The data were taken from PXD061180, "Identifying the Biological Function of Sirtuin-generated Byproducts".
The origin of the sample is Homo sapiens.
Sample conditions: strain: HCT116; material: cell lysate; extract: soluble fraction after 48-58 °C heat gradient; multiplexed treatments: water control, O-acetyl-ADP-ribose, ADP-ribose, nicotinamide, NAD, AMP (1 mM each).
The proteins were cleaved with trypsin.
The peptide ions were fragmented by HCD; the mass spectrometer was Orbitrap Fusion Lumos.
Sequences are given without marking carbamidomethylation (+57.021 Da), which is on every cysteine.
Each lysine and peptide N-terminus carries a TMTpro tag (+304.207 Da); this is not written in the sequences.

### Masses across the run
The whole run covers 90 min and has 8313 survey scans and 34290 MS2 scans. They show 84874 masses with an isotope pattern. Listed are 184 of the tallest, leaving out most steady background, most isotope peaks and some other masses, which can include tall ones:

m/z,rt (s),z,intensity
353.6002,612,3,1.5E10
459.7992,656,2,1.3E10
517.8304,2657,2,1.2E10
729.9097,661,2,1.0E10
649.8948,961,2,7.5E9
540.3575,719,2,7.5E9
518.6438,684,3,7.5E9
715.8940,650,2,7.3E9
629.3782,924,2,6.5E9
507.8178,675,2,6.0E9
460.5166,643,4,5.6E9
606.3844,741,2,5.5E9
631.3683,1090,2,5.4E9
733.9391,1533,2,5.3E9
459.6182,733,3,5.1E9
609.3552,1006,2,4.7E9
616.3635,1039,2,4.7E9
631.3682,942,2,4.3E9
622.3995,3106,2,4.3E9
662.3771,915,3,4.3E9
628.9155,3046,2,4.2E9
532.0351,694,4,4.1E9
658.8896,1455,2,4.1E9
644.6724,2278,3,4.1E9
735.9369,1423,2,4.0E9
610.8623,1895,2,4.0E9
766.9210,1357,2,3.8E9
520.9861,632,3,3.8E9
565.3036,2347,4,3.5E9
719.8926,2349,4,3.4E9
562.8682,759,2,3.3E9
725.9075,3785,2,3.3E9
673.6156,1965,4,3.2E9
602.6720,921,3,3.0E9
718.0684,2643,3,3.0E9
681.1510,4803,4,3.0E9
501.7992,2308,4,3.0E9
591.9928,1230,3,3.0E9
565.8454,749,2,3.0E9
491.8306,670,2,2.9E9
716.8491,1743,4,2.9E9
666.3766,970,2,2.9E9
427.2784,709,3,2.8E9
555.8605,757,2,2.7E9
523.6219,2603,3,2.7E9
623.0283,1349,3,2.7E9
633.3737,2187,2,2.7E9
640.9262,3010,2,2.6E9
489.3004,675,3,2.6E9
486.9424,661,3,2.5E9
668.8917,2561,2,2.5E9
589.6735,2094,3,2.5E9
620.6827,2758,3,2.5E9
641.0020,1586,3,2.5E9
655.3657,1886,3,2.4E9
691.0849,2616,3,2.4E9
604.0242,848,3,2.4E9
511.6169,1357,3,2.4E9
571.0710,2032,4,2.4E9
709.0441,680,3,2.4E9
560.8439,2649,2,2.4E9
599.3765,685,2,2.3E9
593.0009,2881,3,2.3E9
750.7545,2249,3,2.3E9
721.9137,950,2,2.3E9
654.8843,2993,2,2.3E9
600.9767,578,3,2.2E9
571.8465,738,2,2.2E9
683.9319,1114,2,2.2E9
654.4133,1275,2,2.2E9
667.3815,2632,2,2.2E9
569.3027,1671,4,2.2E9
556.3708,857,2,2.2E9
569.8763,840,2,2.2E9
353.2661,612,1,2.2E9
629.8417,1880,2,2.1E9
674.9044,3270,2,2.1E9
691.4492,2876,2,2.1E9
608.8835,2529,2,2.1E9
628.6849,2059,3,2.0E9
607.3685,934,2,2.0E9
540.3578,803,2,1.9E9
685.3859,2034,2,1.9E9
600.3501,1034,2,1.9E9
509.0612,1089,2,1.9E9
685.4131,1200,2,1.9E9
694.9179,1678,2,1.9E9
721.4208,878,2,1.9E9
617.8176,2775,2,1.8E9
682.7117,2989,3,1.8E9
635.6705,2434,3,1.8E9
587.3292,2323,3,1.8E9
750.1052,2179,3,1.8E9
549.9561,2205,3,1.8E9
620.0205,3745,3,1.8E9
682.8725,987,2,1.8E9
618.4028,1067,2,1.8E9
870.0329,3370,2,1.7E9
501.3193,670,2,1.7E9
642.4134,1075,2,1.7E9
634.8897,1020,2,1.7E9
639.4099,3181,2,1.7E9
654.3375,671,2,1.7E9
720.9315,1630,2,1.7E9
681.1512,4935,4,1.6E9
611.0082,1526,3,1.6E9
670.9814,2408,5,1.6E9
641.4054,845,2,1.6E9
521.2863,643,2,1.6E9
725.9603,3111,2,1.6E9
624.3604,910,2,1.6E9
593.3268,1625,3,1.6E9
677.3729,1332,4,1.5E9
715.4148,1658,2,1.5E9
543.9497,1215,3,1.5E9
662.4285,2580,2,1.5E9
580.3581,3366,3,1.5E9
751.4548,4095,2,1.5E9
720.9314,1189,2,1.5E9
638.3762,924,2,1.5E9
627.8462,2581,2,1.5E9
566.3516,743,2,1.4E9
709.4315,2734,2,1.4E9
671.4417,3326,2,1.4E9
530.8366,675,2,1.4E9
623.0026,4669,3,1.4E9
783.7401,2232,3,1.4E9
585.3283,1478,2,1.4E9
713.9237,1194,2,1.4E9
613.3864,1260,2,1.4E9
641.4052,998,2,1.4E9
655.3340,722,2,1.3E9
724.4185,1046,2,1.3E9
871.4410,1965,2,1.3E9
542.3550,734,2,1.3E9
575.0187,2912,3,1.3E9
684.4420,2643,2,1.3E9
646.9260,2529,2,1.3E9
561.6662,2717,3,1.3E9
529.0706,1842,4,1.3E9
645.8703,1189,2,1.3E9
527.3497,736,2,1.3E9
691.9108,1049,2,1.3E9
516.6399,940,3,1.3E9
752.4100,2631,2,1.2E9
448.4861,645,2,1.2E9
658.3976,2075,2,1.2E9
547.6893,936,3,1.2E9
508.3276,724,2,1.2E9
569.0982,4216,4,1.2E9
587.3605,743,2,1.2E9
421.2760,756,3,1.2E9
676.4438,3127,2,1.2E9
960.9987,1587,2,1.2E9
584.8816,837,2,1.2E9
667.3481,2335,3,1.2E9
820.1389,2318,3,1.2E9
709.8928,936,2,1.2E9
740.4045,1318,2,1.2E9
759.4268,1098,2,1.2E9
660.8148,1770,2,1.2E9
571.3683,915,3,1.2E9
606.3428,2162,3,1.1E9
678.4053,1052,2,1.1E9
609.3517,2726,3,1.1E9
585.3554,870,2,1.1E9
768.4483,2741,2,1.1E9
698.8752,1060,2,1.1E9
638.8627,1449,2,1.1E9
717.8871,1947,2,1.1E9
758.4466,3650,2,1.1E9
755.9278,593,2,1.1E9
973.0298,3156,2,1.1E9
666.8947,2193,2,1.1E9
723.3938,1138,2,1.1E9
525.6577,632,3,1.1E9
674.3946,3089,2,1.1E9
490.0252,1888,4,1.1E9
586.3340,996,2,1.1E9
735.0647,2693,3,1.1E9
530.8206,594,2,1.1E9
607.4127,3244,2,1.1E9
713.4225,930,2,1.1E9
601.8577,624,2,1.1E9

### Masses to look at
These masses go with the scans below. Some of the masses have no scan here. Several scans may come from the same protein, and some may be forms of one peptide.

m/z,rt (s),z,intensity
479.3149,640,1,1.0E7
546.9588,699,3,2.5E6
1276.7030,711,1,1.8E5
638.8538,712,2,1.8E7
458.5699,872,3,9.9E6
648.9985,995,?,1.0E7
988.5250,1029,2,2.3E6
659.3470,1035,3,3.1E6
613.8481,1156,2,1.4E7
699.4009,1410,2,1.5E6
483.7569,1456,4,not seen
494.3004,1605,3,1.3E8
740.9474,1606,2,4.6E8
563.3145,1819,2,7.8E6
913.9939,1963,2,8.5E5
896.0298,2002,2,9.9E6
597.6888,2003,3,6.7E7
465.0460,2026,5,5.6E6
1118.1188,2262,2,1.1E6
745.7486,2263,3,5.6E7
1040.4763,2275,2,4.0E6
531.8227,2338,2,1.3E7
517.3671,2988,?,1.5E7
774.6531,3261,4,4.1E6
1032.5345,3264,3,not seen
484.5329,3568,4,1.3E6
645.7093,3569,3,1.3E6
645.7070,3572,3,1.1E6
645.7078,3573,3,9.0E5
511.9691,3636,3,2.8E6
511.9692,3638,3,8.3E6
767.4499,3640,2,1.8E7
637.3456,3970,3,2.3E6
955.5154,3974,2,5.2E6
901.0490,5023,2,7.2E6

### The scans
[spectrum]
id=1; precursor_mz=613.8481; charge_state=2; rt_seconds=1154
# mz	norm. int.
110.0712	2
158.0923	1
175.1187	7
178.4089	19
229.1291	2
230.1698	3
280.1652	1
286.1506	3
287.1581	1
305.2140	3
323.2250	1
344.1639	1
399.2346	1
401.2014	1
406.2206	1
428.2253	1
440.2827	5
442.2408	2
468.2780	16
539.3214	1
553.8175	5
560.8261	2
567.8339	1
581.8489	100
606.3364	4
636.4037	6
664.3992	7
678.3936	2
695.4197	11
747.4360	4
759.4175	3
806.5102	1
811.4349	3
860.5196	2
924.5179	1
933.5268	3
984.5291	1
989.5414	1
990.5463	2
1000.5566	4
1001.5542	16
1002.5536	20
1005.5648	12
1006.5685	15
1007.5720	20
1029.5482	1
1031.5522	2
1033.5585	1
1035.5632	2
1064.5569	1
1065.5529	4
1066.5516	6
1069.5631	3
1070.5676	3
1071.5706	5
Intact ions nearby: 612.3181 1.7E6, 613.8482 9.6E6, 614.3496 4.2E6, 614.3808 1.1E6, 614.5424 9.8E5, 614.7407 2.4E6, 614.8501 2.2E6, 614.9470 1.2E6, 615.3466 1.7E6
Marked peaks: 175.1187 -> y1; 759.4175 -> y6; 468.2780 -> b1; 664.3992 -> b3; 811.4349 -> b4; 924.5179 -> b5; 158.0923 -> y1-NH3; 286.1506 -> y2-NH3; 399.2346 -> y3-NH3; 695.4197 -> y6-CH4SO; 747.4360 -> b4-CH4SO; 860.5196 -> b5-CH4SO; 440.2827 -> a1; 636.4037 -> a3; 581.8489 -> precursor-CH4SO^2; 305.2140 -> cleaved tag
Possible sequences:
1. YPVM(ox)IQR (near certain)
Protein: Mitochondrial enolase superfamily member 1 (ENOSF1, Q7L5Y1)

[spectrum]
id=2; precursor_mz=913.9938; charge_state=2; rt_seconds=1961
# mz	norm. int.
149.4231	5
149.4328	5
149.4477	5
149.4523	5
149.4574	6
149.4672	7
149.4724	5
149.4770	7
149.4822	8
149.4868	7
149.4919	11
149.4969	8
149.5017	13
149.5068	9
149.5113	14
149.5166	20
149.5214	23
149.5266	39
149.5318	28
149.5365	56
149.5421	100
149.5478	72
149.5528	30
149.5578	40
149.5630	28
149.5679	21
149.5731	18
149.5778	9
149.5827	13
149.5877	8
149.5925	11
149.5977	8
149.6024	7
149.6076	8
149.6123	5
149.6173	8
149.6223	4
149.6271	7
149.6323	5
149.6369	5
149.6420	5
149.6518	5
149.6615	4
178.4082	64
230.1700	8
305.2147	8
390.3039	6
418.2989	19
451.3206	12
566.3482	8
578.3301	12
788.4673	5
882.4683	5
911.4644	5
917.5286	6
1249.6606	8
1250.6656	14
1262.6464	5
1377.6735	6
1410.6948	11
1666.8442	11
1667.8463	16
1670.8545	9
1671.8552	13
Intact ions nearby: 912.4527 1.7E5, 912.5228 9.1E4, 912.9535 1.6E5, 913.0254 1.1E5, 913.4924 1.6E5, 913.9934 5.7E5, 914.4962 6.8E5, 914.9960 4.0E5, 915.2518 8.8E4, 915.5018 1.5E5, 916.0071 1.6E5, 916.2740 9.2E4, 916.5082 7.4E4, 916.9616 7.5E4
Marked peaks: 451.3206 -> y1; 566.3482 -> y2; 911.4644 -> y5; 1249.6606 -> y8; 418.2989 -> b1; 578.3301 -> b2; 788.4673 -> b4; 390.3039 -> a1; 305.2147 -> cleaved tag
Possible sequences:
1. LCPLQTEDDK (very likely)
Protein: Gem-associated protein 5 (GEMIN5, Q8TEQ6)

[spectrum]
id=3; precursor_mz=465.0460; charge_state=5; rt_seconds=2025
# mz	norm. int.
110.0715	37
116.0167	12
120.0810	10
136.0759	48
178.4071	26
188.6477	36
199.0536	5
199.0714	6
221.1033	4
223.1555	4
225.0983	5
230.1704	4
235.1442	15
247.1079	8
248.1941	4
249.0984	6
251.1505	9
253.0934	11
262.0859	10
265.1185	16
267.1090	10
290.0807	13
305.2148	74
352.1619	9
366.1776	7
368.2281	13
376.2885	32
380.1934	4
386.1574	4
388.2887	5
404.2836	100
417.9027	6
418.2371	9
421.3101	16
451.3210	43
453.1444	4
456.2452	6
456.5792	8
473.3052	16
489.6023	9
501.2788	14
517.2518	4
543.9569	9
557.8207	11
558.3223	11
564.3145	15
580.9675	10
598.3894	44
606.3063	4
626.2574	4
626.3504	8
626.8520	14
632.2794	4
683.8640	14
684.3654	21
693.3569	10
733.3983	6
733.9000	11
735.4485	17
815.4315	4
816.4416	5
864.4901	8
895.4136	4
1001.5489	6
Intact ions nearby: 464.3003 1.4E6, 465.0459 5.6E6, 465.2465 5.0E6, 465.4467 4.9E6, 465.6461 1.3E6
Marked peaks: 451.3210 -> y1; 598.3894 -> y2; 735.4485 -> y3; 368.2281 -> y3^2; 864.4901 -> y4; 1001.5489 -> y5; 501.2788 -> y5^2; 557.8207 -> y6^2; 626.3504 -> y7^2; 417.9027 -> y7^3; 683.8640 -> y8^2; 456.2452 -> y8^3; 733.3983 -> y9^2; 404.2836 -> b1; 564.3145 -> b2; 693.3569 -> b3; 376.2885 -> a1; 223.1555 -> HL-CO internal; 225.0983 -> DH-CO internal; 249.0984 -> HE-H2O internal; 251.1505 -> HL internal; 253.0934 -> DH internal; 262.0859 -> CE-CO internal; 267.1090 -> HE internal; 290.0807 -> CE internal; 352.1619 -> VDH internal; 366.1776 -> DHL internal; 380.1934 -> LHE internal; 453.1444 -> CEY internal; 517.2518 -> HLHE internal; 110.0715 -> imm H; 120.0810 -> imm F; 136.0759 -> imm Y; 305.2148 -> cleaved tag; 418.2371 -> y7^3 M+1; 456.5792 -> y8^3 M+1; 558.3223 -> y6^2 M+1; 684.3654 -> y8^2 M+1
Possible sequences:
1. VCEYVDHLHEHFK (near certain)
Protein: Mitochondrial enolase superfamily member 1 (ENOSF1, Q7L5Y1)

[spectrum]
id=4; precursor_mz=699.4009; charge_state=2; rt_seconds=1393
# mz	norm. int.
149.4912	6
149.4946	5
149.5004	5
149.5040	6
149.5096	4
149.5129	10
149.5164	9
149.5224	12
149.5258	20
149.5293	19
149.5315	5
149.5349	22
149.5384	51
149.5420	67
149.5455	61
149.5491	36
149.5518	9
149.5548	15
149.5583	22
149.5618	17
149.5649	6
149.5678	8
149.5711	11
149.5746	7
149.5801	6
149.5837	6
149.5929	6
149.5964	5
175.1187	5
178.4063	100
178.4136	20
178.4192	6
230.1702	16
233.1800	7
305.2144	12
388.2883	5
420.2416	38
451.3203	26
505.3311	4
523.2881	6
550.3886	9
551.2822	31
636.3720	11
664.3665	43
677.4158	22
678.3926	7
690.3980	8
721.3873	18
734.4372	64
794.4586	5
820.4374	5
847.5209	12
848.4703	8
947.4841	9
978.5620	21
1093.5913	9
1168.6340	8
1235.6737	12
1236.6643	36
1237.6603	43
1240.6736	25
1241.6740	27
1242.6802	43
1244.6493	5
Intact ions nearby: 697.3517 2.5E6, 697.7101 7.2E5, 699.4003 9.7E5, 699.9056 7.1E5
Marked peaks: 451.3203 -> y1; 677.4158 -> y3; 734.4372 -> y4; 847.5209 -> y5; 978.5620 -> y6; 420.2416 -> b1; 551.2822 -> b2; 664.3665 -> b3; 721.3873 -> b4; 947.4841 -> b6; 523.2881 -> a2; 636.3720 -> a3; 690.3980 -> precursor-H2O^2; 305.2144 -> cleaved tag
Possible sequences:
1. DMIGPEK (near certain)
Protein: Mitochondrial enolase superfamily member 1 (ENOSF1, Q7L5Y1)

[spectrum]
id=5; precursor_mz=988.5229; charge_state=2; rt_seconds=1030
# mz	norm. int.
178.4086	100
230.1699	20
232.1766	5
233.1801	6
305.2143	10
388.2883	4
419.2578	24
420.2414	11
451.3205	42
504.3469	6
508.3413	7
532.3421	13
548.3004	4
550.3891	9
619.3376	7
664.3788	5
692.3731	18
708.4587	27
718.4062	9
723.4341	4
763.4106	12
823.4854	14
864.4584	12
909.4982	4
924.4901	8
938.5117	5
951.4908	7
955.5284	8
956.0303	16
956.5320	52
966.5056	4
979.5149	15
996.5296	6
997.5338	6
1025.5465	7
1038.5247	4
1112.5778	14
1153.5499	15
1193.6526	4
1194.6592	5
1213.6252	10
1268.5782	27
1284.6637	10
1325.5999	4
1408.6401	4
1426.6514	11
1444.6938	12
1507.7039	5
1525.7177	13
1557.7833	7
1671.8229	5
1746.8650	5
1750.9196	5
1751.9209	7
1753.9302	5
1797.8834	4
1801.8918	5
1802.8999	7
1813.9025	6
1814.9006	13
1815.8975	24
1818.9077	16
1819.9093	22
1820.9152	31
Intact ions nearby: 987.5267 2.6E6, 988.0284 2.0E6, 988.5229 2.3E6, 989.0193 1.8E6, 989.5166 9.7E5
Marked peaks: 451.3205 -> y1; 550.3891 -> y2; 708.4587 -> y4; 823.4854 -> y5; 938.5117 -> y6; 1025.5465 -> y7; 1112.5778 -> y8; 1213.6252 -> y9; 1284.6637 -> y10; 1444.6938 -> y11; 1557.7833 -> y12; 419.2578 -> b1; 532.3421 -> b2; 692.3731 -> b3; 763.4106 -> b4; 864.4584 -> b5; 951.4908 -> b6; 1038.5247 -> b7; 1153.5499 -> b8; 1268.5782 -> b9; 1325.5999 -> b10; 1426.6514 -> b11; 1525.7177 -> b12; 1408.6401 -> b11-H2O; 1507.7039 -> b12-H2O; 504.3469 -> a2; 664.3788 -> a3; 979.5149 -> precursor-H2O^2; 305.2143 -> cleaved tag
Possible sequences:
1. NLCATSSDDGTVK (very likely)
Protein: Gem-associated protein 5 (GEMIN5, Q8TEQ6)

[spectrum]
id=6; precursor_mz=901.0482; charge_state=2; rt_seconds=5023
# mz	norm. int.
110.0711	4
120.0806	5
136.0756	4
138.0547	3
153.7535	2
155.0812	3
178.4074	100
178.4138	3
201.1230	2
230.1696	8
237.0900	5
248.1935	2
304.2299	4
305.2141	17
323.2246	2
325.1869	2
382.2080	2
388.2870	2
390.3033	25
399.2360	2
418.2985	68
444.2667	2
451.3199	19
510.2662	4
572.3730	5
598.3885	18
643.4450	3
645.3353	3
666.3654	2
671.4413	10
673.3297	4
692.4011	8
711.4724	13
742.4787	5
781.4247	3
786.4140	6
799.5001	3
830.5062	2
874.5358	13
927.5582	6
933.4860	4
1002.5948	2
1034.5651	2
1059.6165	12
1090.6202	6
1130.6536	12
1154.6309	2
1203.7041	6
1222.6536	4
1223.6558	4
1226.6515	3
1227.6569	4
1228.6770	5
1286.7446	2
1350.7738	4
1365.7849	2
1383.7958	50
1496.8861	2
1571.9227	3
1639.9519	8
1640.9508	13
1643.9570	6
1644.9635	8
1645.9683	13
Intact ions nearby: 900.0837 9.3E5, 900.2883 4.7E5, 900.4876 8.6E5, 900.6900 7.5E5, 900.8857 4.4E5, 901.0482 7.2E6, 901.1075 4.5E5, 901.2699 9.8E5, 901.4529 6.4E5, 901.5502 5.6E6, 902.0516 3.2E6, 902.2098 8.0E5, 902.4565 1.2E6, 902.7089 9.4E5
Marked peaks: 451.3199 -> y1; 598.3885 -> y2; 711.4724 -> y3; 874.5358 -> y4; 1002.5948 -> y5; 1059.6165 -> y6; 1130.6536 -> y7; 1286.7446 -> y9; 1383.7958 -> y10; 692.4011 -> y10^2; 418.2985 -> b1; 572.3730 -> b3; 671.4413 -> b4; 742.4787 -> b5; 799.5001 -> b6; 927.5582 -> b7; 1090.6202 -> b8; 1203.7041 -> b9; 1350.7738 -> b10; 390.3033 -> a1; 643.4450 -> a4; 155.0812 -> PG internal; 325.1869 -> PGVA internal; 382.2080 -> PGVAG internal; 510.2662 -> PGVAGQ internal; 120.0806 -> imm F; 136.0756 -> imm Y; 305.2141 -> cleaved tag
Possible sequences:
1. LPGVAGQYLFK (near certain)
Protein: RNA N(6)-adenosine-methyltransferase METTL16 (METTL16, Q86W50)

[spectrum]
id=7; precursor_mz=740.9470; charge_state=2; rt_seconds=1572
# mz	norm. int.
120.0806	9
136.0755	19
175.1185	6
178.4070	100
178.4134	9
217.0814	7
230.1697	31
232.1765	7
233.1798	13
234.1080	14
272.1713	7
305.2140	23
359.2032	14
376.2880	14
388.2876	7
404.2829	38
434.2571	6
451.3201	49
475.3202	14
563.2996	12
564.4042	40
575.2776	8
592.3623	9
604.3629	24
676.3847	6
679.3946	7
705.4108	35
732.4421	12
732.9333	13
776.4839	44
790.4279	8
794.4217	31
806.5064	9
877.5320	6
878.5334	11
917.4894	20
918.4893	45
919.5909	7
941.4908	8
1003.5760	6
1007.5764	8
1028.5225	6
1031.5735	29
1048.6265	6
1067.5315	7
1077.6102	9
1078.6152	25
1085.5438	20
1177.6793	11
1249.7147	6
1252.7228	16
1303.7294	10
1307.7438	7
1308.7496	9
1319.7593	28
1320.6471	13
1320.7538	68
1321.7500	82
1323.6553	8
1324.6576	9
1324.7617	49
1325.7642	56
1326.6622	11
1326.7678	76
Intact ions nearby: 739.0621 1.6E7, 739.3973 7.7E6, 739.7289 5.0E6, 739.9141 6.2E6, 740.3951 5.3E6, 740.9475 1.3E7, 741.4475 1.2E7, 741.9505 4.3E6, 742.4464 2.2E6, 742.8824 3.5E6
Marked peaks: 451.3201 -> y1; 564.4042 -> y2; 776.4839 -> y4; 877.5320 -> y5; 1077.6102 -> y7; 404.2829 -> b1; 475.3202 -> b2; 604.3629 -> b3; 705.4108 -> b4; 917.4894 -> b6; 376.2880 -> a1; 305.2140 -> cleaved tag
Possible sequences:
1. VAETPDIK (near certain)
Protein: Small ribosomal subunit protein uS7 (RPS5, P46782)

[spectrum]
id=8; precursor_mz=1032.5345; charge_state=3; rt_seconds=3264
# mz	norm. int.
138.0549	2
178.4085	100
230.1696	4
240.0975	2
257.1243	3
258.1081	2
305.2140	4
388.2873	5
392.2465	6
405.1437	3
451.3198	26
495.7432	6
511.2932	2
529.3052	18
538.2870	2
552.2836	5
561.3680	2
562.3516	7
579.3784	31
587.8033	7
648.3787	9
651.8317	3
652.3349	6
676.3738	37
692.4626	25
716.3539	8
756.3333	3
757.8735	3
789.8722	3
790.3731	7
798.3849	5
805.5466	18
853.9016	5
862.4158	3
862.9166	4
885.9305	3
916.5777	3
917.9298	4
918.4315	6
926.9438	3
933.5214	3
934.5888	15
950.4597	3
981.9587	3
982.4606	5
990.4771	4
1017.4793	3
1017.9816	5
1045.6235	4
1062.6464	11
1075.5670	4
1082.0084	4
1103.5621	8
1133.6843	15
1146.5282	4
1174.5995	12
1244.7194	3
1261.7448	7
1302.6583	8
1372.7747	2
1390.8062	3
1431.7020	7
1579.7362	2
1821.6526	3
Marked peaks: 451.3198 -> y1; 579.3784 -> y2; 692.4626 -> y3; 805.5466 -> y4; 934.5888 -> y5; 1062.6464 -> y6; 1133.6843 -> y7; 1261.7448 -> y8; 392.2465 -> b1; 529.3052 -> b2; 676.3738 -> b3; 990.4771 -> b6; 495.7432 -> b6^2; 1103.5621 -> b7; 552.2836 -> b7^2; 1174.5995 -> b8; 587.8033 -> b8^2; 1302.6583 -> b9; 651.8317 -> b9^2; 1431.7020 -> b10; 716.3539 -> b10^2; 789.8722 -> b11^2; 853.9016 -> b12^2; 917.9298 -> b13^2; 981.9587 -> b14^2; 1017.4793 -> b15^2; 561.3680 -> y2-H2O; 562.3516 -> y2-NH3; 916.5777 -> y5-H2O; 1045.6235 -> y6-NH3; 1244.7194 -> y8-NH3; 1372.7747 -> y9-NH3; 511.2932 -> b2-H2O; 648.3787 -> a3; 1075.5670 -> a7; 240.0975 -> QE-H2O internal; 257.1243 -> QQ internal; 258.1081 -> QE internal; 405.1437 -> QEM(ox) internal; 305.2140 -> cleaved tag; 918.4315 -> b13^2 M+1; 982.4606 -> b14^2 M+1; 1017.9816 -> b15^2 M+1
Possible sequences:
1. SHFPGCLAQEM(ox)QQQAQELLQK (near certain)
Protein: Gem-associated protein 5 (GEMIN5, Q8TEQ6)

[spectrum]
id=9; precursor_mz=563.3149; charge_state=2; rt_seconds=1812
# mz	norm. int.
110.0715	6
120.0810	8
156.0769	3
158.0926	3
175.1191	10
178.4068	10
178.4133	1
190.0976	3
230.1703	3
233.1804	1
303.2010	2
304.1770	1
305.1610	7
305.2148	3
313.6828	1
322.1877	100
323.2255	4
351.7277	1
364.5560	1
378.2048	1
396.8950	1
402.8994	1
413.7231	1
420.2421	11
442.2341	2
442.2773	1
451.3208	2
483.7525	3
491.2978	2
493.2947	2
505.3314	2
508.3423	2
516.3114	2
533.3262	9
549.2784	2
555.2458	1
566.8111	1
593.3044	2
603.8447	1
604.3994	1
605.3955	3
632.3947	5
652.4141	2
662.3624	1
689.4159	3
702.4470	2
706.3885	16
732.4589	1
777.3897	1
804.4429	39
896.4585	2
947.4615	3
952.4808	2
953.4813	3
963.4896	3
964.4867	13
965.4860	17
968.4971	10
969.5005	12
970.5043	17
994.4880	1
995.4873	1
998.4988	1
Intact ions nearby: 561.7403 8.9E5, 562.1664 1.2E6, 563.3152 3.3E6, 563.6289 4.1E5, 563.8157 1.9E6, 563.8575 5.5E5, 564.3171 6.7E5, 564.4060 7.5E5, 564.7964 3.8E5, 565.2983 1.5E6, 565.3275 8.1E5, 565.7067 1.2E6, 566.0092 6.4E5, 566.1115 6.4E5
Marked peaks: 175.1191 -> y1; 322.1877 -> y2; 593.3044 -> y5; 706.3885 -> y6; 420.2421 -> b1; 533.3262 -> b2; 632.3947 -> b3; 689.4159 -> b4; 804.4429 -> b5; 158.0926 -> y1-NH3; 304.1770 -> y2-H2O; 305.1610 -> y2-NH3; 505.3314 -> a2; 604.3994 -> a3; 120.0810 -> imm F; 305.2148 -> cleaved tag
Possible sequences:
1. DIVGDFR (near certain)
Protein: Mitochondrial enolase superfamily member 1 (ENOSF1, Q7L5Y1)

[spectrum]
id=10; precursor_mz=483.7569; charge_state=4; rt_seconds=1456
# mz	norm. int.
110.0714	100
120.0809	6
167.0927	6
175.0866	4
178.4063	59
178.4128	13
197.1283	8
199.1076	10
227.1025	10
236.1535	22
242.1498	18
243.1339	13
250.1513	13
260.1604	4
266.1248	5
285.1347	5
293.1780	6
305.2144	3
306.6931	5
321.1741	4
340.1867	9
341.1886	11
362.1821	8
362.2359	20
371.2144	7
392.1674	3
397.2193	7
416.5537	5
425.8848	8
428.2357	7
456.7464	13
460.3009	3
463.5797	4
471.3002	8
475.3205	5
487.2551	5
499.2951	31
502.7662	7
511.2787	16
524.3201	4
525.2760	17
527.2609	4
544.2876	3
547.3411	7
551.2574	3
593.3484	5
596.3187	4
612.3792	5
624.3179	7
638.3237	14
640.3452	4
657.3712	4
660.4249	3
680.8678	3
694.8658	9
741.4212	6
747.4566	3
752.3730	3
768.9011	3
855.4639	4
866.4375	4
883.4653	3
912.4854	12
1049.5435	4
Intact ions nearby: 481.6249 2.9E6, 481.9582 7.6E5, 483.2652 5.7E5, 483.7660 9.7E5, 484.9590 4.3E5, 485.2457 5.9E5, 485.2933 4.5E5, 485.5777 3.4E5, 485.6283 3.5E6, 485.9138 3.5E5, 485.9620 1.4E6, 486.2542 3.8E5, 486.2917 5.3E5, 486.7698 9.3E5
Marked peaks: 260.1604 -> y2; 397.2193 -> y3; 544.2876 -> y4; 657.3712 -> y5; 883.4653 -> y7; 362.2359 -> b1; 499.2951 -> b2; 250.1513 -> b2^2; 612.3792 -> b3; 306.6931 -> b3^2; 741.4212 -> b4; 371.2144 -> b4^2; 855.4639 -> b5; 428.2357 -> b5^2; 912.4854 -> b6; 456.7464 -> b6^2; 1049.5435 -> b7; 525.2760 -> b7^2; 638.3237 -> b9^2; 425.8848 -> b9^3; 694.8658 -> b10^2; 463.5797 -> b10^3; 242.1498 -> y2-H2O; 243.1339 -> y2-NH3; 527.2609 -> y4-NH3; 640.3452 -> y5-NH3; 866.4375 -> y7-NH3; 471.3002 -> a2; 199.1076 -> PE-CO internal; 227.1025 -> PE internal; 266.1248 -> HQ internal; 285.1347 -> FH internal; 340.1867 -> PEL internal; 487.2551 -> PELF internal; 624.3179 -> PELFH internal; 752.3730 -> PELFHQ internal; 110.0714 -> imm H; 120.0809 -> imm F; 305.2144 -> cleaved tag
Possible sequences:
1. GHLENGHPELFHQL (near certain)
Protein: Gem-associated protein 5 (GEMIN5, Q8TEQ6)

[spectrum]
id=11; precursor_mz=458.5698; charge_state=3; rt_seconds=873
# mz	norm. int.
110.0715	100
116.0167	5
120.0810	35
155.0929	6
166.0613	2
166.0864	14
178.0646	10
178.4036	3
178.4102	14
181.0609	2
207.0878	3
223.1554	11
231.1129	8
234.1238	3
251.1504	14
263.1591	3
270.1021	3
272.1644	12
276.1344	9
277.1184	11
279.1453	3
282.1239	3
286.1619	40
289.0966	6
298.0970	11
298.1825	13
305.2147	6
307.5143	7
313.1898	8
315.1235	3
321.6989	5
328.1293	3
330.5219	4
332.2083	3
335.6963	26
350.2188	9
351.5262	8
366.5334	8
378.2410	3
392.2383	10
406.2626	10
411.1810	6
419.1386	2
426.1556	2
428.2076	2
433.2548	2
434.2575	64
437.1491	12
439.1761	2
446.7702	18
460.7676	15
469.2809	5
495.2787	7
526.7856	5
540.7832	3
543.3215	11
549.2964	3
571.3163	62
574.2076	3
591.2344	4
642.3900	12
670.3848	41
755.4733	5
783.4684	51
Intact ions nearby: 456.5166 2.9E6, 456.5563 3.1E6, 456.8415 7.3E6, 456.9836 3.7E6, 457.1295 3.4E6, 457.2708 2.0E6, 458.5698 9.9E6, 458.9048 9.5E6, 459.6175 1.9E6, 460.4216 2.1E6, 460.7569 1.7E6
Marked peaks: none made
Possible sequences: no confident match

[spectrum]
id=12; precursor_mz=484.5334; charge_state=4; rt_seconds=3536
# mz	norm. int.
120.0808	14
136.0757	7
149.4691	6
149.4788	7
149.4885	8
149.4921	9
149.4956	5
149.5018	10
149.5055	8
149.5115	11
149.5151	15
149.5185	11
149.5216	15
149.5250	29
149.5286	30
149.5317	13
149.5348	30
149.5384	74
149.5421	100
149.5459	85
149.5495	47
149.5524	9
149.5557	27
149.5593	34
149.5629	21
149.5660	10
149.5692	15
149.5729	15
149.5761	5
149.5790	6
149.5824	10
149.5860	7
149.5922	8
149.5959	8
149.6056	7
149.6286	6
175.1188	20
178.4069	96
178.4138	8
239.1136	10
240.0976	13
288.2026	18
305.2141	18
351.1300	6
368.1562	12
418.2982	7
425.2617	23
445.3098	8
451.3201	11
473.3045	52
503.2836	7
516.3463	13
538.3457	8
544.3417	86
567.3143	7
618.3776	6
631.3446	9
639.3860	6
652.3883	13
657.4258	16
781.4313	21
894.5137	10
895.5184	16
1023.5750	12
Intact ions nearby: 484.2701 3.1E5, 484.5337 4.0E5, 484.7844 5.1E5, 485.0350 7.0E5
Marked peaks: 175.1188 -> y1; 288.2026 -> y2; 425.2617 -> y3; 538.3457 -> y4; 652.3883 -> y5; 781.4313 -> y6; 894.5137 -> y7; 473.3045 -> b2; 544.3417 -> b3; 657.4258 -> b4; 445.3098 -> a2; 516.3463 -> a3; 305.2141 -> cleaved tag
Possible sequences:
1. PAALQQQLENIHLR (near certain)
Protein: COMM domain-containing protein 10 (COMMD10, Q9Y6G5)

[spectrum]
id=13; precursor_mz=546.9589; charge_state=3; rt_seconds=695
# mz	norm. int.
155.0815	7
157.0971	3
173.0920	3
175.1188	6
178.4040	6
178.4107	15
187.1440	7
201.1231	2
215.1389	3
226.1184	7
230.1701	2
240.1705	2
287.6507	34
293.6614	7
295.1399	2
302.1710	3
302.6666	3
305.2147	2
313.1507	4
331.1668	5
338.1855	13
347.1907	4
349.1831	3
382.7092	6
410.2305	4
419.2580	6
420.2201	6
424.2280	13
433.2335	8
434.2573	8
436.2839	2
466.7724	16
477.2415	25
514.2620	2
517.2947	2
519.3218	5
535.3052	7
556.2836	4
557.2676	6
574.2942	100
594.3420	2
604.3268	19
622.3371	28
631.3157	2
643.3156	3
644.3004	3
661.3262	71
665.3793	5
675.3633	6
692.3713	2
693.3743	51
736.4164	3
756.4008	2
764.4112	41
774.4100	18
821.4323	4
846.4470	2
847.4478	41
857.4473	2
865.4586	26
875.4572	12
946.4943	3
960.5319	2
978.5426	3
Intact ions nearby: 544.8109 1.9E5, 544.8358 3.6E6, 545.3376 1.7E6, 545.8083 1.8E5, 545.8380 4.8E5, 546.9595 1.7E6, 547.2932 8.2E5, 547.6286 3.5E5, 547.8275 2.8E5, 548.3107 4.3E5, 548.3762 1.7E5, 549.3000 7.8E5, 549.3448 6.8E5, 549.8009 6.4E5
Marked peaks: 175.1188 -> y1; 349.1831 -> y3; 420.2201 -> y4; 477.2415 -> y5; 574.2942 -> y6; 287.6507 -> y6^2; 661.3262 -> y7; 331.1668 -> y7^2; 774.4100 -> y8; 875.4572 -> y9; 946.4943 -> y10; 434.2573 -> b1; 535.3052 -> b2; 622.3371 -> b3; 693.3743 -> b4; 764.4112 -> b5; 865.4586 -> b6; 978.5426 -> b7; 556.2836 -> y6-H2O; 557.2676 -> y6-NH3; 643.3156 -> y7-H2O; 644.3004 -> y7-NH3; 756.4008 -> y8-H2O; 857.4473 -> y9-H2O; 517.2947 -> b2-H2O; 604.3268 -> b3-H2O; 675.3633 -> b4-H2O; 847.4478 -> b6-H2O; 960.5319 -> b7-H2O; 594.3420 -> a3; 665.3793 -> a4; 736.4164 -> a5; 155.0815 -> PG internal; 173.0920 -> AT internal; 187.1440 -> TL-CO internal; 201.1231 -> LS internal; 215.1389 -> TL internal; 226.1184 -> PGA internal; 302.1710 -> TLS internal; 313.1507 -> SPGA internal; 305.2147 -> cleaved tag
Possible sequences:
1. ETSAATLSPGASSR (near certain)
Protein: Testis-expressed protein 264 (TEX264, Q9Y6I9)

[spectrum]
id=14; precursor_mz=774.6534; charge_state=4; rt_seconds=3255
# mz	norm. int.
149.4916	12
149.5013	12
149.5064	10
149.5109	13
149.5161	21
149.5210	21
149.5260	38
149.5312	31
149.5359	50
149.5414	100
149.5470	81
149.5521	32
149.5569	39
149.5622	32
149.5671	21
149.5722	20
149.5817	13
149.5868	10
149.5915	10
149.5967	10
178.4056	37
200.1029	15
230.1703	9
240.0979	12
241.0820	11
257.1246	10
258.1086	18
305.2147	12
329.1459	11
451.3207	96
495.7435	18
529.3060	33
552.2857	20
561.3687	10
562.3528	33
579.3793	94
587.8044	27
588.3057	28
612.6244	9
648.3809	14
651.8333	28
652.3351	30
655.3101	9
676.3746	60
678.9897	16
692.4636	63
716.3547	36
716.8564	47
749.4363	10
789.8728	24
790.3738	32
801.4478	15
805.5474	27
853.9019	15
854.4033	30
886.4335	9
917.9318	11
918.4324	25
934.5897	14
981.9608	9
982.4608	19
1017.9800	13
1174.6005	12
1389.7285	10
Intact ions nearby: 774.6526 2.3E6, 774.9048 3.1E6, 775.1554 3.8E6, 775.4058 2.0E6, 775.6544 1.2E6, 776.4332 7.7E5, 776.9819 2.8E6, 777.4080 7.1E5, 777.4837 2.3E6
Same neutral mass as scan 8, in a different charge state and at about the same time. The peaks in common include that scan's b12^2, b13^2, b14^2, y1, y2, y3, y4 and y5.
Marked peaks: 451.3207 -> y1; 579.3793 -> y2; 692.4636 -> y3; 805.5474 -> y4; 934.5897 -> y5; 529.3060 -> b2; 676.3746 -> b3; 495.7435 -> b6^2; 552.2857 -> b7^2; 1174.6005 -> b8; 587.8044 -> b8^2; 651.8333 -> b9^2; 716.3547 -> b10^2; 789.8728 -> b11^2; 853.9019 -> b12^2; 917.9318 -> b13^2; 981.9608 -> b14^2; 561.3687 -> y2-H2O; 562.3528 -> y2-NH3; 648.3809 -> a3; 329.1459 -> AQE internal; 305.2147 -> cleaved tag; 588.3057 -> b8^2 M+1; 652.3351 -> b9^2 M+1; 716.8564 -> b10^2 M+1; 790.3738 -> b11^2 M+1; 854.4033 -> b12^2 M+1; 982.4608 -> b14^2 M+1
Possible sequences:
1. SHFPGCLAQEM(ox)QQQAQELLQK (near certain)
Protein: Gem-associated protein 5 (GEMIN5, Q8TEQ6)

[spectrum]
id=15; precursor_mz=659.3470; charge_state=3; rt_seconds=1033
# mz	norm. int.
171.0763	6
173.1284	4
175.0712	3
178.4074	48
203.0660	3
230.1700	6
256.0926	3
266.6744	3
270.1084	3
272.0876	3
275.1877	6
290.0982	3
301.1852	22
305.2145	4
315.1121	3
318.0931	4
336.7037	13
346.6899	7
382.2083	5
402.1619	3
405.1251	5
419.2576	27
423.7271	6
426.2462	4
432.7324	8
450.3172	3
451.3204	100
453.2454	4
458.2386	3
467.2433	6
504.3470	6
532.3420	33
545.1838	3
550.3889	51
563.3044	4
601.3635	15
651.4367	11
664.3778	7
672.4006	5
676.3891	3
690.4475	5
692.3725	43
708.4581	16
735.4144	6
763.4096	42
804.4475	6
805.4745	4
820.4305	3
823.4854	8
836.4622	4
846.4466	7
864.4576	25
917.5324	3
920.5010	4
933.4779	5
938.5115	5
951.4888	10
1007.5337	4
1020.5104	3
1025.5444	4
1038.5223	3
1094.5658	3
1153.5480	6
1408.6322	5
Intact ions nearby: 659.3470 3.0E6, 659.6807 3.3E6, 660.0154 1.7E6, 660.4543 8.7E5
Same neutral mass as scan 5, in a different charge state and at about the same time. Shared peaks include that scan's b7, b8, y1, y2, y4, y5, y6 and y7.
Marked peaks: 451.3204 -> y1; 550.3889 -> y2; 651.4367 -> y3; 708.4581 -> y4; 823.4854 -> y5; 938.5115 -> y6; 1025.5444 -> y7; 419.2576 -> b1; 532.3420 -> b2; 692.3725 -> b3; 763.4096 -> b4; 864.4576 -> b5; 951.4888 -> b6; 1038.5223 -> b7; 1153.5480 -> b8; 690.4475 -> y4-H2O; 805.4745 -> y5-H2O; 920.5010 -> y6-H2O; 1007.5337 -> y7-H2O; 1094.5658 -> y8-H2O; 846.4466 -> b5-H2O; 933.4779 -> b6-H2O; 1020.5104 -> b7-H2O; 1408.6322 -> b11-H2O; 504.3470 -> a2; 664.3778 -> a3; 735.4144 -> a4; 836.4622 -> a5; 175.0712 -> SS internal; 203.0660 -> SD internal; 272.0876 -> SSD-H2O internal; 290.0982 -> SSD internal; 318.0931 -> SDD internal; 405.1251 -> SSDD internal; 305.2145 -> cleaved tag
Possible sequences:
1. NLCATSSDDGTVK (near certain)
Protein: Gem-associated protein 5 (GEMIN5, Q8TEQ6)

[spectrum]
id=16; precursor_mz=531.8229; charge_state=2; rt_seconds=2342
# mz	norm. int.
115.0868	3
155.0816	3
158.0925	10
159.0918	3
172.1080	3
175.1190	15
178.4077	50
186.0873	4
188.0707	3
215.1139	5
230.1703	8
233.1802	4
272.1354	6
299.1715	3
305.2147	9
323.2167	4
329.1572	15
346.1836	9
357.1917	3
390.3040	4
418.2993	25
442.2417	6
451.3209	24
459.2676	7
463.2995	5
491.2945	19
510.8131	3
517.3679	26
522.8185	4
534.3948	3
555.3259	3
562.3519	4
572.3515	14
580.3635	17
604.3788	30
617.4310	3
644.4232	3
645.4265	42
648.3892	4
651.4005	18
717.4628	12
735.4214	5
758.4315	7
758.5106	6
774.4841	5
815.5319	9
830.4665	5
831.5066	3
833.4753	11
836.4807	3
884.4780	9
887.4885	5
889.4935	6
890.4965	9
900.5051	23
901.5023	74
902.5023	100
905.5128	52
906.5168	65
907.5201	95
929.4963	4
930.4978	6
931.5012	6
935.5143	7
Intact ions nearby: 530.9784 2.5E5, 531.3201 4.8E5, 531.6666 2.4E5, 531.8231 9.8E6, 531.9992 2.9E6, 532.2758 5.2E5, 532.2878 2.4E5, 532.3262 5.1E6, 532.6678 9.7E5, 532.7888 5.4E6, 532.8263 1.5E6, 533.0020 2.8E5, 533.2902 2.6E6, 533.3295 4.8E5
Marked peaks: 175.1190 -> y1; 346.1836 -> y4; 459.2676 -> y5; 572.3515 -> y6; 491.2945 -> b1; 604.3788 -> b2; 717.4628 -> b3; 774.4841 -> b4; 831.5066 -> b5; 158.0925 -> y1-NH3; 215.1139 -> y2-NH3; 272.1354 -> y3-NH3; 329.1572 -> y4-NH3; 442.2417 -> y5-NH3; 555.3259 -> y6-NH3; 463.2995 -> a1; 522.8185 -> precursor-H2O^2; 159.0918 -> imm W; 305.2147 -> cleaved tag
Possible sequences:
1. WLIGGGR (near certain)
Protein: WD repeat-containing protein 41 (WDR41, Q9HAD4)

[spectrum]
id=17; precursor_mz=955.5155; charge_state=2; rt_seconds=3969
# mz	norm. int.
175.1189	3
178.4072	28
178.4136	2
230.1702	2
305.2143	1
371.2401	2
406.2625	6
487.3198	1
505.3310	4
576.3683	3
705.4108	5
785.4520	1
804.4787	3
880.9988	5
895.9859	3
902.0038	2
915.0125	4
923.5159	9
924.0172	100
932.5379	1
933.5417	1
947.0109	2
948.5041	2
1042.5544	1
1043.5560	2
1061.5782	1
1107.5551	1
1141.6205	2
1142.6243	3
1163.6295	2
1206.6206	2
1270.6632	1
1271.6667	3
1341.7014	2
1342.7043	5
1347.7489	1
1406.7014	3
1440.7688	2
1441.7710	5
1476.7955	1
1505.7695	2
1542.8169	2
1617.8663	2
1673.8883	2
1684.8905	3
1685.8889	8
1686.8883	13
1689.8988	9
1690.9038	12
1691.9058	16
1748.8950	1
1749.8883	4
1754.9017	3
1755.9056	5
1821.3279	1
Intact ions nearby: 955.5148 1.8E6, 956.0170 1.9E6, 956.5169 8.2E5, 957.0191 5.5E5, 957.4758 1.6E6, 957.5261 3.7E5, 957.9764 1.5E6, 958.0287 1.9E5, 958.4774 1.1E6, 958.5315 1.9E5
Marked peaks: 175.1189 -> y1; 406.2625 -> b1; 505.3310 -> b2; 576.3683 -> b3; 705.4108 -> b4; 804.4787 -> b5; 932.5379 -> b6; 1061.5782 -> b7; 371.2401 -> y3-CH4SO; 785.4520 -> y7-CH4SO; 1042.5544 -> y9-CH4SO; 1141.6205 -> y10-CH4SO; 1270.6632 -> y11-CH4SO; 1341.7014 -> y12-CH4SO; 1440.7688 -> y13-CH4SO; 487.3198 -> b2-H2O; 923.5159 -> precursor-CH4SO^2; 947.0109 -> precursor-NH3^2; 305.2143 -> cleaved tag; 933.5417 -> b6 M+1; 1043.5560 -> y9-CH4SO M+1
Possible sequences:
1. TVAEVQETLAEM(ox)IR (very likely)
Protein: Gem-associated protein 5 (GEMIN5, Q8TEQ6)

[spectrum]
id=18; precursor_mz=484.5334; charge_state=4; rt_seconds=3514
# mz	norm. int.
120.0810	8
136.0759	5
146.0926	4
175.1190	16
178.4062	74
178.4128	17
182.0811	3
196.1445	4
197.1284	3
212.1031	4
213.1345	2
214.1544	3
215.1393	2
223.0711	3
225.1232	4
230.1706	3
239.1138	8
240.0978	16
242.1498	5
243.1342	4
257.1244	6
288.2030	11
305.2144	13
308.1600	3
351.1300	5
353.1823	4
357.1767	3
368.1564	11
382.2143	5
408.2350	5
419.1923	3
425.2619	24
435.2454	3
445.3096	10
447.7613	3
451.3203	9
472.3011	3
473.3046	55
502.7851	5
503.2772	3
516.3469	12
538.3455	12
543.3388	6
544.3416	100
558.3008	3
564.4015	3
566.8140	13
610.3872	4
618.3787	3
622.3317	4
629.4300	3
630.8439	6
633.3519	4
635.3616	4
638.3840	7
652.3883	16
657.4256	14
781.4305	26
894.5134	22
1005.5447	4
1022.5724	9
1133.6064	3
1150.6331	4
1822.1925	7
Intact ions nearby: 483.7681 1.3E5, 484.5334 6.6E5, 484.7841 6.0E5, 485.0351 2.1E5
The same precursor as scan 12 and at about the same time. The peaks in common include that scan's b4, y1, y2, y3, y4, y5, y6 and y7.
Marked peaks: 175.1190 -> y1; 288.2030 -> y2; 425.2619 -> y3; 213.1345 -> y3^2; 538.3455 -> y4; 652.3883 -> y5; 781.4305 -> y6; 894.5134 -> y7; 447.7613 -> y7^2; 1022.5724 -> y8; 1150.6331 -> y9; 473.3046 -> b2; 544.3416 -> b3; 657.4256 -> b4; 408.2350 -> y3-NH3; 635.3616 -> y5-NH3; 382.2143 -> y6-H2O^2; 1005.5447 -> y8-NH3; 502.7851 -> y8-H2O^2; 503.2772 -> y8-NH3^2; 1133.6064 -> y9-NH3; 566.8140 -> y9-H2O^2; 630.8439 -> y10-H2O^2; 445.3096 -> a2; 516.3469 -> a3; 629.4300 -> a4; 214.1544 -> LQ-CO internal; 215.1393 -> LE-CO internal; 225.1232 -> LE-H2O internal; 242.1498 -> LQ internal; 243.1342 -> LE internal; 257.1244 -> QQ internal; 357.1767 -> LEN internal; 305.2144 -> cleaved tag
Possible sequences:
1. PAALQQQLENIHLR (near certain)
Protein: COMM domain-containing protein 10 (COMMD10, Q9Y6G5)

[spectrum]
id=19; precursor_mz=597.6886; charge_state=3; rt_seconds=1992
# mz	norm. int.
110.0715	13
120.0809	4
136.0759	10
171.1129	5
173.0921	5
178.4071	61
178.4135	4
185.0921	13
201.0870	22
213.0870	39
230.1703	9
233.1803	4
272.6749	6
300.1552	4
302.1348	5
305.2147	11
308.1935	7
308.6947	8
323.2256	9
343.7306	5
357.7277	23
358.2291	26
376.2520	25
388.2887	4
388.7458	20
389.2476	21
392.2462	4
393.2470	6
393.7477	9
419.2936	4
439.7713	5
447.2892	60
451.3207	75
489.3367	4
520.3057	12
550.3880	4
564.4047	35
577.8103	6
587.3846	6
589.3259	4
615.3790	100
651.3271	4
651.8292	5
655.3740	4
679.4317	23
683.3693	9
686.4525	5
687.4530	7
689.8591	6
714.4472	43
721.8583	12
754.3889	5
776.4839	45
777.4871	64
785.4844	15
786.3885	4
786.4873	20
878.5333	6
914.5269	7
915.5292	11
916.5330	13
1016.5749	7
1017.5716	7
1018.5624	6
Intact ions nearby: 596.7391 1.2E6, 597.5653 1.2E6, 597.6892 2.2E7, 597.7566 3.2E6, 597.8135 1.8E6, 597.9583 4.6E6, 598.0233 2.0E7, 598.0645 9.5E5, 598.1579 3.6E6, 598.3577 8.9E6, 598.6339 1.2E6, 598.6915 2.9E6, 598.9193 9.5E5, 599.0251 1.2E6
Relative to scan 7, the neutral mass is about 310.16 Da heavier. Shared peaks include that scan's y1, y2 and y4. Moved by the same mass: scan 7's b1 to 714.4472 (b5 here), b2 to 785.4844 (b6 here), b3 to 914.5269 (b7 here).
Marked peaks: 451.3207 -> y1; 564.4047 -> y2; 679.4317 -> y3; 776.4839 -> y4; 388.7458 -> y4^2; 376.2520 -> b1; 447.2892 -> b2; 615.3790 -> b4; 714.4472 -> b5; 785.4844 -> b6; 914.5269 -> b7; 419.2936 -> a2; 587.3846 -> a4; 686.4525 -> a5; 171.1129 -> AV internal; 173.0921 -> AE-CO internal; 185.0921 -> PD-CO internal; 201.0870 -> AE internal; 213.0870 -> PD internal; 300.1552 -> VAE internal; 302.1348 -> AET internal; 305.2147 -> cleaved tag
Possible sequences:
1. AAPAVAETPDIK (near certain)
Protein: Small ribosomal subunit protein uS7 (RPS5, P46782)

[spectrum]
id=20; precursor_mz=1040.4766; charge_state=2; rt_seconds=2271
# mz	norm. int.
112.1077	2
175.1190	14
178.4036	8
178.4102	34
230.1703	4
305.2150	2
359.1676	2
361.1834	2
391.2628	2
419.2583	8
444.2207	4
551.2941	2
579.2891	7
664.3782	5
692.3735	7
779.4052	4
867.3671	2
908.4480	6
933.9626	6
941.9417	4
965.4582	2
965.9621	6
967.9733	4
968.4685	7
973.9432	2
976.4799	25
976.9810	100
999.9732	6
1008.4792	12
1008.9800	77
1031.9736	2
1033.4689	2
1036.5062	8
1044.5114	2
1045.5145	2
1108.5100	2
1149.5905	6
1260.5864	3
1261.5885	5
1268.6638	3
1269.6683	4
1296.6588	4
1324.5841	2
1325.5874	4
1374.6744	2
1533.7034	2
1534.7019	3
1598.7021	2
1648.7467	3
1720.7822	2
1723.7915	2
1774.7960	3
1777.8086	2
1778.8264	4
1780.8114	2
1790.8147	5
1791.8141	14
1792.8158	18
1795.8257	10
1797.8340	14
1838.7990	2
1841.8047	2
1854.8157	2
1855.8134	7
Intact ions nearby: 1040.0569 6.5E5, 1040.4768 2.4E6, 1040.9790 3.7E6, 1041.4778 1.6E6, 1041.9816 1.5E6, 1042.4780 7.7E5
Marked peaks: 175.1190 -> y1; 361.1834 -> y3; 419.2583 -> b1; 579.2891 -> b2; 692.3735 -> b3; 779.4052 -> b4; 908.4480 -> b5; 1036.5062 -> b6; 1149.5905 -> b7; 1296.6588 -> b8; 1790.8147 -> b12; 444.2207 -> y4-CH4SO; 867.3671 -> y7-CH4SO; 1108.5100 -> y9-CH4SO; 1324.5841 -> y11-CH4SO; 391.2628 -> a1; 551.2941 -> a2; 664.3782 -> a3; 1268.6638 -> a8; 1008.4792 -> precursor-CH4SO^2; 1031.9736 -> precursor-NH3^2; 305.2150 -> cleaved tag; 1269.6683 -> a8 M+1
Possible sequences:
1. NCISEQLFM(ox)EM(ox)ADR (near certain)
Protein: Alpha-N-acetylgalactosaminidase (NAGA, P17050)

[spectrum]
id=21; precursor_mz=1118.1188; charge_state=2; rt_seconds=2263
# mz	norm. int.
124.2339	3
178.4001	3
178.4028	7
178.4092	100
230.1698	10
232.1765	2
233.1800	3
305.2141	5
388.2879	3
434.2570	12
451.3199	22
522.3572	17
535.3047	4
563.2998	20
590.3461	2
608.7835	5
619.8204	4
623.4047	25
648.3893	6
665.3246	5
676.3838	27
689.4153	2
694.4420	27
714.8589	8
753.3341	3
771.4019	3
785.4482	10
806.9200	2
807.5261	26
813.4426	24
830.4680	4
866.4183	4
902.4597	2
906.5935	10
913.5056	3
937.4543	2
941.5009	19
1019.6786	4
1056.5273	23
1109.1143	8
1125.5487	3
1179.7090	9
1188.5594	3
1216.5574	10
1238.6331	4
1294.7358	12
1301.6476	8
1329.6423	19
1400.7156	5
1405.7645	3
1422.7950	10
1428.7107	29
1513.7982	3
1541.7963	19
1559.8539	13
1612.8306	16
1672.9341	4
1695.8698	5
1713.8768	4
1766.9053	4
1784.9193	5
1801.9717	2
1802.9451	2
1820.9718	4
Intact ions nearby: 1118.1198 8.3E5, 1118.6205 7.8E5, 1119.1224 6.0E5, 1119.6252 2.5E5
Marked peaks: 451.3199 -> y1; 522.3572 -> y2; 623.4047 -> y3; 694.4420 -> y4; 807.5261 -> y5; 906.5935 -> y6; 1019.6786 -> y7; 1179.7090 -> y8; 1294.7358 -> y9; 1422.7950 -> y10; 1559.8539 -> y11; 1672.9341 -> y12; 1801.9717 -> y13; 434.2570 -> b1; 563.2998 -> b2; 676.3838 -> b3; 813.4426 -> b4; 941.5009 -> b5; 1056.5273 -> b6; 1216.5574 -> b7; 608.7835 -> b7^2; 1329.6423 -> b8; 665.3246 -> b8^2; 1428.7107 -> b9; 714.8589 -> b9^2; 1541.7963 -> b10; 771.4019 -> b10^2; 1612.8306 -> b11; 806.9200 -> b11^2; 1713.8768 -> b12; 1784.9193 -> b13; 1405.7645 -> y10-NH3; 1695.8698 -> b12-H2O; 1766.9053 -> b13-H2O; 535.3047 -> a2; 648.3893 -> a3; 785.4482 -> a4; 913.5056 -> a5; 1188.5594 -> a7; 1301.6476 -> a8; 1400.7156 -> a9; 1513.7982 -> a10; 1109.1143 -> precursor-H2O^2; 305.2141 -> cleaved tag
Possible sequences:
1. EELHQDCLVLATAK (near certain)
Protein: Gem-associated protein 5 (GEMIN5, Q8TEQ6)

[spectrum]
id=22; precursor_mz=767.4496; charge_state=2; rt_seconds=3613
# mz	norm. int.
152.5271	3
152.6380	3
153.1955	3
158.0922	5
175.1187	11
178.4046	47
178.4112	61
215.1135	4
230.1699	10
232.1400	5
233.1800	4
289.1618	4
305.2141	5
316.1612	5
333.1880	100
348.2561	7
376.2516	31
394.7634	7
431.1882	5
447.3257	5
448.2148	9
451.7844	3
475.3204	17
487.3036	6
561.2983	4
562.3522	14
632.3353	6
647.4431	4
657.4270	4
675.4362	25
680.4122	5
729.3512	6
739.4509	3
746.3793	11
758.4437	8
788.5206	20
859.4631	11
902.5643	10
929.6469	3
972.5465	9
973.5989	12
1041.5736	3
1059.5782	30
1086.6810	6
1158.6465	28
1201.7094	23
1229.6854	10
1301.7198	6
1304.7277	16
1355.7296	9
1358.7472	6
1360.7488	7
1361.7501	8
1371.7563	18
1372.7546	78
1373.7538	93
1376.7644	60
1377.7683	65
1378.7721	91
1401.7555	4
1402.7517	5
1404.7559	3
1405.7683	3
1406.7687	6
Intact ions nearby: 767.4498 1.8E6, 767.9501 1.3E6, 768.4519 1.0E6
Marked peaks: 175.1187 -> y1; 232.1400 -> y2; 333.1880 -> y3; 448.2148 -> y4; 561.2983 -> y5; 632.3353 -> y6; 746.3793 -> y7; 859.4631 -> y8; 972.5465 -> y9; 1059.5782 -> y10; 1158.6465 -> y11; 376.2516 -> b1; 475.3204 -> b2; 562.3522 -> b3; 675.4362 -> b4; 788.5206 -> b5; 902.5643 -> b6; 973.5989 -> b7; 1086.6810 -> b8; 1201.7094 -> b9; 158.0922 -> y1-NH3; 215.1135 -> y2-NH3; 316.1612 -> y3-NH3; 431.1882 -> y4-NH3; 729.3512 -> y7-NH3; 1041.5736 -> y10-H2O; 657.4270 -> b4-H2O; 348.2561 -> a1; 447.3257 -> a2; 647.4431 -> a4; 758.4437 -> precursor-H2O^2; 305.2141 -> cleaved tag
Possible sequences:
1. AVSLINAIDTGR (near certain)
Protein: COMM domain-containing protein 10 (COMMD10, Q9Y6G5)

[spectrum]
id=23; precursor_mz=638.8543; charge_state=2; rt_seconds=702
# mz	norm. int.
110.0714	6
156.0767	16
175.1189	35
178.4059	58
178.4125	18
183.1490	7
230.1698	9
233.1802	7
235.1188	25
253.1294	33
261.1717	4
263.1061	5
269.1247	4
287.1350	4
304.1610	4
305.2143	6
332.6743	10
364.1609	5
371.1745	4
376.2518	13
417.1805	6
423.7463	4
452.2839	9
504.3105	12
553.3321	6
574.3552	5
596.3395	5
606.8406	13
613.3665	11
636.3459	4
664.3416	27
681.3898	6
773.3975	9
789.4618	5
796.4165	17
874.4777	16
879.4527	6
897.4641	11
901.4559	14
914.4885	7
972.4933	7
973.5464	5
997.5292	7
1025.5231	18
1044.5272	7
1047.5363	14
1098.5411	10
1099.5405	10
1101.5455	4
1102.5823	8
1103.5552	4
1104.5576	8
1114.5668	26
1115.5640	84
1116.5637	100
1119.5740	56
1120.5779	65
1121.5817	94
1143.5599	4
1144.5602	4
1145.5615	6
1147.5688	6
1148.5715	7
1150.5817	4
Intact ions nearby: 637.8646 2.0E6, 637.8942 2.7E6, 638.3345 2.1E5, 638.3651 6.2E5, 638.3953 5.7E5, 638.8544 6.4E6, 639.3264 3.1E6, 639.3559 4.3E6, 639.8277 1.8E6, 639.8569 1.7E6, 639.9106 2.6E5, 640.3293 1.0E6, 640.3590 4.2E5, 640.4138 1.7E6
Marked peaks: 175.1189 -> y1; 304.1610 -> y2; 613.3665 -> y5; 773.3975 -> y6; 901.4559 -> y7; 376.2518 -> b1; 504.3105 -> b2; 664.3416 -> b3; 874.4777 -> b5; 973.5464 -> b6; 1102.5823 -> b7; 287.1350 -> y2-NH3; 596.3395 -> y5-NH3; 636.3459 -> a3; 305.2143 -> cleaved tag
Possible sequences:
1. AQCPIVER (near certain)
Protein: Small ribosomal subunit protein uS7 (RPS5, P46782)

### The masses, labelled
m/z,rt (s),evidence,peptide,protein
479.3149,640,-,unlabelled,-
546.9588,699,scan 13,ETSAATLSPGASSR,TEX264
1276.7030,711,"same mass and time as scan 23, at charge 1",AQCPIVER,RPS5
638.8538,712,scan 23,AQCPIVER,RPS5
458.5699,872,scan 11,unlabelled,-
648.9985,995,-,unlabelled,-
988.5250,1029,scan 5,NLCATSSDDGTVK,GEMIN5
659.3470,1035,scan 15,NLCATSSDDGTVK,GEMIN5
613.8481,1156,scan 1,YPVM(ox)IQR,ENOSF1
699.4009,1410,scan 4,DMIGPEK,ENOSF1
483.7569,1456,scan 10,GHLENGHPELFHQL,GEMIN5
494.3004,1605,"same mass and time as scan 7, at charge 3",VAETPDIK,RPS5
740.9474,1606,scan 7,VAETPDIK,RPS5
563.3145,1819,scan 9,DIVGDFR,ENOSF1
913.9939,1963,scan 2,LCPLQTEDDK,GEMIN5
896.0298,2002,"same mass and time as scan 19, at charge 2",AAPAVAETPDIK,RPS5
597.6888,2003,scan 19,AAPAVAETPDIK,RPS5
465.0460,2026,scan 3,VCEYVDHLHEHFK,ENOSF1
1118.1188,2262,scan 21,EELHQDCLVLATAK,GEMIN5
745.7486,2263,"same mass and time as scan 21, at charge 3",EELHQDCLVLATAK,GEMIN5
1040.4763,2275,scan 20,NCISEQLFM(ox)EM(ox)ADR,NAGA
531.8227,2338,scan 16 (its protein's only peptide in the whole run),WLIGGGR,WDR41 (rests on one peptide)
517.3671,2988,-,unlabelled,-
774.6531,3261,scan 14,SHFPGCLAQEM(ox)QQQAQELLQK,GEMIN5
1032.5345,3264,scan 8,SHFPGCLAQEM(ox)QQQAQELLQK,GEMIN5
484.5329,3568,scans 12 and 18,PAALQQQLENIHLR,COMMD10
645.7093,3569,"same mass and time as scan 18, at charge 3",PAALQQQLENIHLR,COMMD10
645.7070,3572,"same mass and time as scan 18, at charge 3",PAALQQQLENIHLR,COMMD10
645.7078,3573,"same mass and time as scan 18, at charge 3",PAALQQQLENIHLR,COMMD10
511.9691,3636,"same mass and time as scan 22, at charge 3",AVSLINAIDTGR,COMMD10
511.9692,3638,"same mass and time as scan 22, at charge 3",AVSLINAIDTGR,COMMD10
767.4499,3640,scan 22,AVSLINAIDTGR,COMMD10
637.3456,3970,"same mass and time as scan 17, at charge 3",TVAEVQETLAEM(ox)IR,GEMIN5
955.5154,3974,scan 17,TVAEVQETLAEM(ox)IR,GEMIN5
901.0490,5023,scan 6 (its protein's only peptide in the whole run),LPGVAGQYLFK,METTL16 (rests on one peptide)

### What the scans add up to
- Scans 1, 3, 4 and 9: 4 peptides of Mitochondrial enolase superfamily member 1 (ENOSF1, Q7L5Y1). These scans cover residues 83-89, 239-245 and 384-403 of its 443 residues.
- Scans 2, 5, 8, 10, 14, 15, 17 and 21: 6 peptides of Gem-associated protein 5 (GEMIN5, Q8TEQ6). These scans cover residues 80-92, 340-349, 861-874, 912-925, 1373-1386 and 1472-1492 of its 1508 residues.
- Scans 7, 19 and 23: 3 peptides of Small ribosomal subunit protein uS7 (RPS5, P46782). These scans cover residues 7-18 and 64-71 of its 204 residues.
- Scans 12, 18 and 22: 2 peptides of COMM domain-containing protein 10 (COMMD10, Q9Y6G5). These scans cover residues 18-29 and 89-102 of its 202 residues.